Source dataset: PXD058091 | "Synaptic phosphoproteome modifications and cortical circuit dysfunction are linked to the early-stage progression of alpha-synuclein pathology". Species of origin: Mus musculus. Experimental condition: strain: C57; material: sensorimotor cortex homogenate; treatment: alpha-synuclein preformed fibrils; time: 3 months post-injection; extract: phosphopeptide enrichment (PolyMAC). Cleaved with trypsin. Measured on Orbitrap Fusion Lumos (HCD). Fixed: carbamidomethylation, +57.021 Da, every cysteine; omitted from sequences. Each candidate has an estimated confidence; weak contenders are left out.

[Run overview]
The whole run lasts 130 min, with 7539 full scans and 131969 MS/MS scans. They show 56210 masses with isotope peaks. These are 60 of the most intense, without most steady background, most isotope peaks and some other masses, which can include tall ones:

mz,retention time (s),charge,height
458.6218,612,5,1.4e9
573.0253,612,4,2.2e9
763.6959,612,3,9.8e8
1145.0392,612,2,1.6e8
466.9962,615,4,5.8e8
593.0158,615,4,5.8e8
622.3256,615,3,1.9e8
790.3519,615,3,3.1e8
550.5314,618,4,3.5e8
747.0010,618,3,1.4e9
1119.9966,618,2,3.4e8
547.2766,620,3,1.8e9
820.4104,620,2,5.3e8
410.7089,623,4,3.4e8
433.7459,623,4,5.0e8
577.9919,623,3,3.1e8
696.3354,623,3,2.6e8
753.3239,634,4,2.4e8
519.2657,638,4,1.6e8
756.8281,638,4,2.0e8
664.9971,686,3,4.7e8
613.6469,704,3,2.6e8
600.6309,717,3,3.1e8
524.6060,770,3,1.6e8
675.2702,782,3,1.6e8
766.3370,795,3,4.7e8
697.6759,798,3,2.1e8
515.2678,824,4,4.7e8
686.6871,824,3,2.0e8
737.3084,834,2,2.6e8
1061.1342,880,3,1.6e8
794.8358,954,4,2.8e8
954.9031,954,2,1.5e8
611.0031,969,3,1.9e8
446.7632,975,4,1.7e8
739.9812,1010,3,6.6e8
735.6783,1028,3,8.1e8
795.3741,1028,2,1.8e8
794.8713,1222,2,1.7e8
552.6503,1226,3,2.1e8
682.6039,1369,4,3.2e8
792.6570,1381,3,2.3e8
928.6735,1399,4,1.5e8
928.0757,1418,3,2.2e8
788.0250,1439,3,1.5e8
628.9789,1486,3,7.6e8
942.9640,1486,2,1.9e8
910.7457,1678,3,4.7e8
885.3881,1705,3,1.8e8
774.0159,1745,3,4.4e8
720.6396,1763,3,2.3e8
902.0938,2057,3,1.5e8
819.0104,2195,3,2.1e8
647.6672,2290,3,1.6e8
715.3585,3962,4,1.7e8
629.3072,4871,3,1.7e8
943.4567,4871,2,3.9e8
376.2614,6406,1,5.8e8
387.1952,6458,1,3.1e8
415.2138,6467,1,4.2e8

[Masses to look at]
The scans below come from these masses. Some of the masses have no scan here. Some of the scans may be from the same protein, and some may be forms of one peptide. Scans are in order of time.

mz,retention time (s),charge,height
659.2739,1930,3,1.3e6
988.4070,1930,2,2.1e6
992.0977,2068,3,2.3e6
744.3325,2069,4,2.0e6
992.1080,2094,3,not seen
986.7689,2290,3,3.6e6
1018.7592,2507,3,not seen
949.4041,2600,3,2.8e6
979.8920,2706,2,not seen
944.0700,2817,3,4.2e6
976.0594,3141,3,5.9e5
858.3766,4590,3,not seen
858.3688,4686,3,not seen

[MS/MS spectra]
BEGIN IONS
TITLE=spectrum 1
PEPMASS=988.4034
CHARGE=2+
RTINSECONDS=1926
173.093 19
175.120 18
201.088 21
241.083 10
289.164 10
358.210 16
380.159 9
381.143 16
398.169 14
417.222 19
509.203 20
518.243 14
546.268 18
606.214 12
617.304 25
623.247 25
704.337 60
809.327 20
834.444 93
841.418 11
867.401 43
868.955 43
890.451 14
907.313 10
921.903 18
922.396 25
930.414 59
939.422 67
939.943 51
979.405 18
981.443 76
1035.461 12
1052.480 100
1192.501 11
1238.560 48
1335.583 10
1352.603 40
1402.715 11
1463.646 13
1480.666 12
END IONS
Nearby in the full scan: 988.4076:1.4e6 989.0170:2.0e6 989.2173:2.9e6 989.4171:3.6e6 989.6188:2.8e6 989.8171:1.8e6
Interpreted peaks: 173.093 = int AE-28, 175.120 = y1, 201.088 = int AE, 289.164 = y2, 398.169 = b4-98, 417.222 = y3, 546.268 = y4, 617.304 = y5, 704.337 = y6, 867.401 = y7, 939.422 = precursor-98^2+, 979.405 = precursor-18^2+, 981.443 = y8, 1035.461 = y9-17, 1052.480 = y9, 1238.560 = y10, 1335.583 = y11-17, 1352.603 = y11, 1463.646 = y12-17, 1480.666 = y12
Plausible peptides:
  QAS(+79.97)EQNWANYSAEQNR [99%]
Protein: Gap junction alpha-1 protein (Gja1, P23242)

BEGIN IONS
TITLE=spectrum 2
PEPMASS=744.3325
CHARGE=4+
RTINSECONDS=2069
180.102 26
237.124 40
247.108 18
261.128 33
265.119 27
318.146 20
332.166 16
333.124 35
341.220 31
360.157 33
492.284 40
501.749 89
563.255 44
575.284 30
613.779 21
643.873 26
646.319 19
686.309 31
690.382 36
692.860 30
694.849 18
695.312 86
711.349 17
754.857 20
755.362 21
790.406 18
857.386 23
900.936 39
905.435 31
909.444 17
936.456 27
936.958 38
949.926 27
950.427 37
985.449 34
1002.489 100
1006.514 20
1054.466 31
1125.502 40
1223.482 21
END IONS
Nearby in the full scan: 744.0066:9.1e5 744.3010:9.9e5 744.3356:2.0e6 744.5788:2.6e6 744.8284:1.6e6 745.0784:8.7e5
Interpreted peaks: 333.124 = b3, 360.157 = int PFD, 501.749 = y9^2+, 575.284 = y10^2+, 754.857 = y13^2+, 755.362 = y13^2+ isotope, 790.406 = y7, 905.435 = y8, 1002.489 = y9
Plausible peptides:
  M(+15.99)GQAGSTIS(+79.97)NSHAQPFDFPDDSQNAKK [20%]
  M(+15.99)GQAGS(+79.97)TISNSHAQPFDFPDDSQNAKK [20%]
  M(+15.99)GQAGSTISNS(+79.97)HAQPFDFPDDSQNAKK [15%]
  M(+15.99)GQAGST(+79.97)ISNSHAQPFDFPDDSQNAKK [10%]
  another sequence or form [35%]
Protein: Gap junction alpha-1 protein (Gja1, P23242), if the peptide is right

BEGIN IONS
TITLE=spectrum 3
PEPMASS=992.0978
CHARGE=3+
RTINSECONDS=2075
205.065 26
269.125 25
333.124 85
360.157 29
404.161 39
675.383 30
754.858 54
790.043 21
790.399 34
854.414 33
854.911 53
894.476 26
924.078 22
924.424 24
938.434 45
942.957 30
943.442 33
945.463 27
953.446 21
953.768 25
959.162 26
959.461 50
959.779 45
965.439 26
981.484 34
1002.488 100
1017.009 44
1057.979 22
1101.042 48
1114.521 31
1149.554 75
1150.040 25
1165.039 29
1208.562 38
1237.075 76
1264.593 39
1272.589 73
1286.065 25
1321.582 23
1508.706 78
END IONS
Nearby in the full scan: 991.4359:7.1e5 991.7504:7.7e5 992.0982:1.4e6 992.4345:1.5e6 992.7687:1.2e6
Interpreted peaks: 205.065 = b2, 269.125 = b3-64, 333.124 = b3, 360.157 = int PFD, 404.161 = b4, 675.383 = y6, 754.858 = y13^2+, 924.078 = y25^3+, 1002.488 = y9, 1057.979 = y19-98^2+, 1114.521 = y20-98^2+, 1149.554 = y10, 1165.039 = y21-98^2+, 1208.562 = y22-98^2+, 1237.075 = y23-98^2+, 1264.593 = y11, 1272.589 = y24-98^2+, 1286.065 = y23^2+, 1321.582 = y24^2+, 1508.706 = y13
Plausible peptides:
  M(+15.99)GQAGSTIS(+79.97)NSHAQPFDFPDDSQNAKK [55%]
  M(+15.99)GQAGSTISNS(+79.97)HAQPFDFPDDSQNAKK [40%]
Protein: Gap junction alpha-1 protein (Gja1, P23242)

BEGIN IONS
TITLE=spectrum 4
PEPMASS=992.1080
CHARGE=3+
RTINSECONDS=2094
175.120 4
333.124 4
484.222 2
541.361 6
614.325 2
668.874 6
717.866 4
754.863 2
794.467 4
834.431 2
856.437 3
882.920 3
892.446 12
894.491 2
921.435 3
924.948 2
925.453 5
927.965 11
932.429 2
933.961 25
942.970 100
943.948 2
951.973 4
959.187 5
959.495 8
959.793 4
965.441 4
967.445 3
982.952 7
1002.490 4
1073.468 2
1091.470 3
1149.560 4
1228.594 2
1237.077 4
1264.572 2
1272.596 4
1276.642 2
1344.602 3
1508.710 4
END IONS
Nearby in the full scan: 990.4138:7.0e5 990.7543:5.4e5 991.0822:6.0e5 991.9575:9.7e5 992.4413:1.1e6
Interpreted peaks: 333.124 = b3, 754.863 = y13^2+, 1002.490 = y9, 1149.560 = y10, 1237.077 = y23-98^2+, 1272.596 = y24-98^2+, 1508.710 = y13
Plausible peptides:
  M(+15.99)GQAGS(+79.97)TISNSHAQPFDFPDDSQNAKK [20%]
  M(+15.99)GQAGSTISNS(+79.97)HAQPFDFPDDSQNAKK [20%]
  M(+15.99)GQAGSTIS(+79.97)NSHAQPFDFPDDSQNAKK [15%]
  M(+15.99)GQAGST(+79.97)ISNSHAQPFDFPDDSQNAKK [5%]
  another sequence or form [40%]
Protein: Gap junction alpha-1 protein (Gja1, P23242), if the peptide is right

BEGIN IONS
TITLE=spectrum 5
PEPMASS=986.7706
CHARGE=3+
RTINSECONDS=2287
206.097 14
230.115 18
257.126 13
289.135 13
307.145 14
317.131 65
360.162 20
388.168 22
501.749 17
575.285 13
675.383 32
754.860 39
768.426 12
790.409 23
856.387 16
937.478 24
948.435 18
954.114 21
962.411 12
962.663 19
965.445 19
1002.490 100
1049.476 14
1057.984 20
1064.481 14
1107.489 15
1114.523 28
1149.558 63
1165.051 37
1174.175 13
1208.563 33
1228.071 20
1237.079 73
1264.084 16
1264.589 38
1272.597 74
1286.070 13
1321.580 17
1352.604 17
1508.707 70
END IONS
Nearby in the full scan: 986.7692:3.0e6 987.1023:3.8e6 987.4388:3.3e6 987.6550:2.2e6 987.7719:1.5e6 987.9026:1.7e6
Interpreted peaks: 257.126 = int GQA, 289.135 = a3, 317.131 = b3, 388.168 = b4, 501.749 = y9^2+, 575.285 = y10^2+, 675.383 = y6, 754.860 = y13^2+, 790.409 = y7, 856.387 = b17-98^2+, 954.114 = precursor-98^3+, 1002.490 = y9, 1057.984 = y19-98^2+, 1114.523 = y20-98^2+, 1149.558 = y10, 1165.051 = y21-98^2+, 1208.563 = y22-98^2+, 1237.079 = y23-98^2+, 1264.589 = y11, 1272.597 = y24-98^2+, 1286.070 = y23^2+, 1321.580 = y24^2+, 1352.604 = b14-98, 1508.707 = y13
Plausible peptides:
  MGQAGSTIS(+79.97)NSHAQPFDFPDDSQNAKK [50%]
  MGQAGSTISNS(+79.97)HAQPFDFPDDSQNAKK [35%]
Protein: Gap junction alpha-1 protein (Gja1, P23242)

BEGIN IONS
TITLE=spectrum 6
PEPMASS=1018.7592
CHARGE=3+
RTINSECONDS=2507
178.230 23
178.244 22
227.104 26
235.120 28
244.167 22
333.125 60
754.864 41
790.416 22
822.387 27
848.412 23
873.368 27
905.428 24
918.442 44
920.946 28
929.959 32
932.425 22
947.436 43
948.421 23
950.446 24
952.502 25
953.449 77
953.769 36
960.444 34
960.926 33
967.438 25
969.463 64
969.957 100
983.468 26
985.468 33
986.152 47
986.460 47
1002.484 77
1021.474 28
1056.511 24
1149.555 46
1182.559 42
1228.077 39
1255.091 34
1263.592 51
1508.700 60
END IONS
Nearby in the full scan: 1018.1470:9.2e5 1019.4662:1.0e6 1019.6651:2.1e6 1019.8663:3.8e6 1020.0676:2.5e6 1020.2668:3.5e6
Interpreted peaks: 333.125 = b3, 754.864 = y13^2+, 790.416 = y7, 905.428 = y8, 985.468 = y9-17, 1002.484 = y9, 1149.555 = y10, 1508.700 = y13
Plausible peptides:
  M(+15.99)GQAGSTIS(+79.97)NS(+79.97)HAQPFDFPDDSQNAKK [15%]
  M(+15.99)GQAGS(+79.97)TIS(+79.97)NSHAQPFDFPDDSQNAKK [10%]
  M(+15.99)GQAGS(+79.97)TISNS(+79.97)HAQPFDFPDDSQNAKK [10%]
  M(+15.99)GQAGS(+79.97)T(+79.97)ISNSHAQPFDFPDDSQNAKK [10%]
  another sequence or form [55%]
Protein: Gap junction alpha-1 protein (Gja1, P23242), if the peptide is right

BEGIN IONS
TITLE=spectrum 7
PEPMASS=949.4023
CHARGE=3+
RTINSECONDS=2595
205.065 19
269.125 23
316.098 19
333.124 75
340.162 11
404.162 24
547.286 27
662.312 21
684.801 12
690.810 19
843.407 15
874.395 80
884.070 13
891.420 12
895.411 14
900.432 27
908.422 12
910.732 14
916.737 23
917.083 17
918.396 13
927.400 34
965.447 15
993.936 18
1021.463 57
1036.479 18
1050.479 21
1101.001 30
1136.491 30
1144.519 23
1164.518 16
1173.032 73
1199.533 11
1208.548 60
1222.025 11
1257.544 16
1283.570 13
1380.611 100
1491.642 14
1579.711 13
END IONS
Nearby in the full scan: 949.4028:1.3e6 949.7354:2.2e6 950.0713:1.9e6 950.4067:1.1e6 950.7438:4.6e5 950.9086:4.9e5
Interpreted peaks: 205.065 = b2, 269.125 = b3-64, 316.098 = b3-17, 333.124 = b3, 340.162 = b4-64, 404.162 = b4, 547.286 = y5, 662.312 = y6, 684.801 = b14-98^2+, 690.810 = y12^2+, 874.395 = y8, 916.737 = precursor-98^3+, 993.936 = y18-98^2+, 1021.463 = y9, 1050.479 = y19-98^2+, 1101.001 = y20-98^2+, 1136.491 = y10, 1144.519 = y21-98^2+, 1173.032 = y22-98^2+, 1208.548 = y23-98^2+, 1222.025 = y22^2+, 1257.544 = y23^2+, 1283.570 = y11, 1380.611 = y12, 1491.642 = y13-17, 1579.711 = y14
Plausible peptides:
  M(+15.99)GQAGSTIS(+79.97)NSHAQPFDFPDDSQNAK [70%]
  M(+15.99)GQAGSTISNS(+79.97)HAQPFDFPDDSQNAK [30%]
Protein: Gap junction alpha-1 protein (Gja1, P23242)

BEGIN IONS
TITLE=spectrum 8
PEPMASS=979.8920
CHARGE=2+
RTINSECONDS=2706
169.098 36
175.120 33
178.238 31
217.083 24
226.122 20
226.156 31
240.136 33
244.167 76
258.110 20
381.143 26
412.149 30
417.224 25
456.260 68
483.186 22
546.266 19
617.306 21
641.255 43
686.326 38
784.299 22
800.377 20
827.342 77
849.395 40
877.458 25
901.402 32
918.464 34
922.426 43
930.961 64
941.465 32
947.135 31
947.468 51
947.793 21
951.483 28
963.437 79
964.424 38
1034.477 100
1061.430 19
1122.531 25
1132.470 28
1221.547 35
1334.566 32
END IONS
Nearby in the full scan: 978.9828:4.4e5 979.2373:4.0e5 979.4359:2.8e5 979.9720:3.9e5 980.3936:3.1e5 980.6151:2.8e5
Against scan 1, this peptide measures about 17.02 Da lighter. The peaks in common include that scan's y1, y3, y4 and y5.
Interpreted peaks: 175.120 = y1, 381.143 = b4-18, 417.224 = y3, 546.266 = y4, 617.306 = y5, 641.255 = b6, 686.326 = y6-98, 784.299 = y6, 827.342 = b7, 849.395 = y7-98, 963.437 = y8-98, 1034.477 = y9-98, 1061.430 = y8
Plausible peptides:
  (-17.03)-QASEQNWANYS(+79.97)AEQNR [99%]
Protein: Gap junction alpha-1 protein (Gja1, P23242)

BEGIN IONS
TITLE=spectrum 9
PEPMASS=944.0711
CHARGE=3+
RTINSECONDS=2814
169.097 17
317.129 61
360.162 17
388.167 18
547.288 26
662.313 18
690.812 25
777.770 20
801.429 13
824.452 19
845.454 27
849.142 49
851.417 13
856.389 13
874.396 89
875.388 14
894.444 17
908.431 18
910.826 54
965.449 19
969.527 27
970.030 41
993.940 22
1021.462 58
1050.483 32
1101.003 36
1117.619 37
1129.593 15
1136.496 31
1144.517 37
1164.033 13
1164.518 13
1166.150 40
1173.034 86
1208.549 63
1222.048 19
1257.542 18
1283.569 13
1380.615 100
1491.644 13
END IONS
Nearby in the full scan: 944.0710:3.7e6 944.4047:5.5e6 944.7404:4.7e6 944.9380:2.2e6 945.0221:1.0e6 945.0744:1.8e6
Interpreted peaks: 317.129 = b3, 388.167 = b4, 547.288 = y5, 662.313 = y6, 690.812 = y12^2+, 856.389 = y8-18, 874.396 = y8, 993.940 = y18-98^2+, 1021.462 = y9, 1050.483 = y19-98^2+, 1101.003 = y20-98^2+, 1136.496 = y10, 1144.517 = y21-98^2+, 1173.034 = y22-98^2+, 1208.549 = y23-98^2+, 1257.542 = y23^2+, 1283.569 = y11, 1380.615 = y12, 1491.644 = y13-17
Plausible peptides:
  MGQAGSTIS(+79.97)NSHAQPFDFPDDSQNAK [55%]
  MGQAGSTISNS(+79.97)HAQPFDFPDDSQNAK [40%]
Protein: Gap junction alpha-1 protein (Gja1, P23242)

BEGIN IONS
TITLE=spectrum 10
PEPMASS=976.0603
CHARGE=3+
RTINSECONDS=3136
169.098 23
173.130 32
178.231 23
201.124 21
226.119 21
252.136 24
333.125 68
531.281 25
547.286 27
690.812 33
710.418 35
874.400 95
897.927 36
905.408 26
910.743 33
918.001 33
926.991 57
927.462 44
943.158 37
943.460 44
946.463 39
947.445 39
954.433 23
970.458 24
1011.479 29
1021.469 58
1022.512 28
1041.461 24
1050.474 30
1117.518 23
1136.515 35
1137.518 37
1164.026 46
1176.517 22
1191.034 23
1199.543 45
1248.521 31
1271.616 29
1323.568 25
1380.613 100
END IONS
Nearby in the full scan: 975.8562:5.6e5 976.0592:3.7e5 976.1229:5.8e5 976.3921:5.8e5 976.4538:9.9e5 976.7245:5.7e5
Interpreted peaks: 201.124 = y2-17, 333.125 = b3, 547.286 = y5, 690.812 = y12^2+, 874.400 = y8, 1021.469 = y9, 1050.474 = y19-98^2+, 1248.521 = y23-98^2+, 1380.613 = y12
Plausible peptides:
  M(+15.99)GQAGS(+79.97)TIS(+79.97)NSHAQPFDFPDDSQNAK [20%]
  M(+15.99)GQAGS(+79.97)TISNS(+79.97)HAQPFDFPDDSQNAK [15%]
  M(+15.99)GQAGST(+79.97)IS(+79.97)NSHAQPFDFPDDSQNAK [5%]
  M(+15.99)GQAGST(+79.97)ISNS(+79.97)HAQPFDFPDDSQNAK [5%]
  another sequence or form [55%]
Protein: Gap junction alpha-1 protein (Gja1, P23242), if the peptide is right

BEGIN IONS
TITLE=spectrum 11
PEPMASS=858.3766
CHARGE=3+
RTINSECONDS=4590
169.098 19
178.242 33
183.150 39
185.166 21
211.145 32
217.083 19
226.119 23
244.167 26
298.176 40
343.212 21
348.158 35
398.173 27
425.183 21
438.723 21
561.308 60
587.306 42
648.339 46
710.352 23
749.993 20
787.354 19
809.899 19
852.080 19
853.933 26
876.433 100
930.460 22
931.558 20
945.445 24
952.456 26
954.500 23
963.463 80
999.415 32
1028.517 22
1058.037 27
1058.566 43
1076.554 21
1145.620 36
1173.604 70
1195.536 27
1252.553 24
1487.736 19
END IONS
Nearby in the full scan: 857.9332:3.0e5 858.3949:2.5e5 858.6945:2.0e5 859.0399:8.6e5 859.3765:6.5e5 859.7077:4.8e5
Interpreted peaks: 298.176 = int PLS, 398.173 = b3, 425.183 = int YFN, 438.723 = y8^2+, 561.308 = y5, 587.306 = y11^2+, 648.339 = y6, 876.433 = y8, 963.463 = y9, 1076.554 = y10, 1173.604 = y11
Plausible peptides:
  YAYFNGCSS(+79.97)PTAPLSPMSPPGYK as its M+1 isotope [65%]
  YAYFNGCS(+79.97)SPTAPLSPMSPPGYK as its M+1 isotope [15%]
  YAYFNGCSSPT(+79.97)APLSPMSPPGYK as its M+1 isotope [5%]
  another sequence or form [15%]
Protein: Gap junction alpha-1 protein (Gja1, P23242)

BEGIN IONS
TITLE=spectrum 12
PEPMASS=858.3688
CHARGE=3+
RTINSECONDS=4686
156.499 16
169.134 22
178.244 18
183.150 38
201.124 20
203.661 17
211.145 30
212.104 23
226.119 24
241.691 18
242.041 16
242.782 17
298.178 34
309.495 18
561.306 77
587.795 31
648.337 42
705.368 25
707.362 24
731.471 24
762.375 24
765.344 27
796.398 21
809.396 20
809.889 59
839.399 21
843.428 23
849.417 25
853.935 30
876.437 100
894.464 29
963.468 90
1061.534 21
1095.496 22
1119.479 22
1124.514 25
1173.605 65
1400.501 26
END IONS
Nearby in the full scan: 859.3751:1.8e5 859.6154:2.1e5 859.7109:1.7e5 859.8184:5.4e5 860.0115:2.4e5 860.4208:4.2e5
Interpreted peaks: 298.178 = int PLS, 561.306 = y5, 648.337 = y6, 876.437 = y8, 963.468 = y9, 1173.605 = y11, 1400.501 = b12
Plausible peptides:
  Y(+79.97)AYFN(+0.98)GCSSPTAPLSPMSPPGYK [35%]
  YAYFNGCSS(+79.97)PTAPLSPMSPPGYK as its M+1 isotope [15%]
  another sequence or form [50%]
Protein: Gap junction alpha-1 protein (Gja1, P23242), if the peptide is right

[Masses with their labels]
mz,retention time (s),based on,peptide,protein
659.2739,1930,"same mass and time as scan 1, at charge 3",QAS(+79.97)EQNWANYSAEQNR,Gja1
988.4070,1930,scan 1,QAS(+79.97)EQNWANYSAEQNR,Gja1
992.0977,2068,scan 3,M(+15.99)GQAGSTIS(+79.97)NSHAQPFDFPDDSQNAKK (site uncertain),Gja1
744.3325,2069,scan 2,M(+15.99)GQAGSTIS(+79.97)NSHAQPFDFPDDSQNAKK (only a guess),"Gja1, if the peptide is right"
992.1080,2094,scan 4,M(+15.99)GQAGS(+79.97)TISNSHAQPFDFPDDSQNAKK (only a guess),"Gja1, if the peptide is right"
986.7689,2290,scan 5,MGQAGSTIS(+79.97)NSHAQPFDFPDDSQNAKK (site uncertain),Gja1
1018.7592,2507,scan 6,M(+15.99)GQAGSTIS(+79.97)NS(+79.97)HAQPFDFPDDSQNAKK (only a guess),"Gja1, if the peptide is right"
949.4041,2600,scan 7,M(+15.99)GQAGSTIS(+79.97)NSHAQPFDFPDDSQNAK (site uncertain),Gja1
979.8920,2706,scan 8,(-17.03)-QASEQNWANYS(+79.97)AEQNR,Gja1
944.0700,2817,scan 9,MGQAGSTIS(+79.97)NSHAQPFDFPDDSQNAK (site uncertain),Gja1
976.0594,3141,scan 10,M(+15.99)GQAGS(+79.97)TIS(+79.97)NSHAQPFDFPDDSQNAK (only a guess),"Gja1, if the peptide is right"
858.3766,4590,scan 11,YAYFNGCSS(+79.97)PTAPLSPMSPPGYK as its M+1 isotope (site uncertain),Gja1
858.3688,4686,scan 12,Y(+79.97)AYFN(+0.98)GCSSPTAPLSPMSPPGYK (only a guess),"Gja1, if the peptide is right"

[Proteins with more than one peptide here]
- Scans 1, 3, 5, 7, 8, 9 and 11: 4 peptides of Gap junction alpha-1 protein (Gja1, P23242). These scans cover residues 265-287 and 304-346 of its 382 residues. Scans 2, 4, 6, 10 and 12 may belong here too.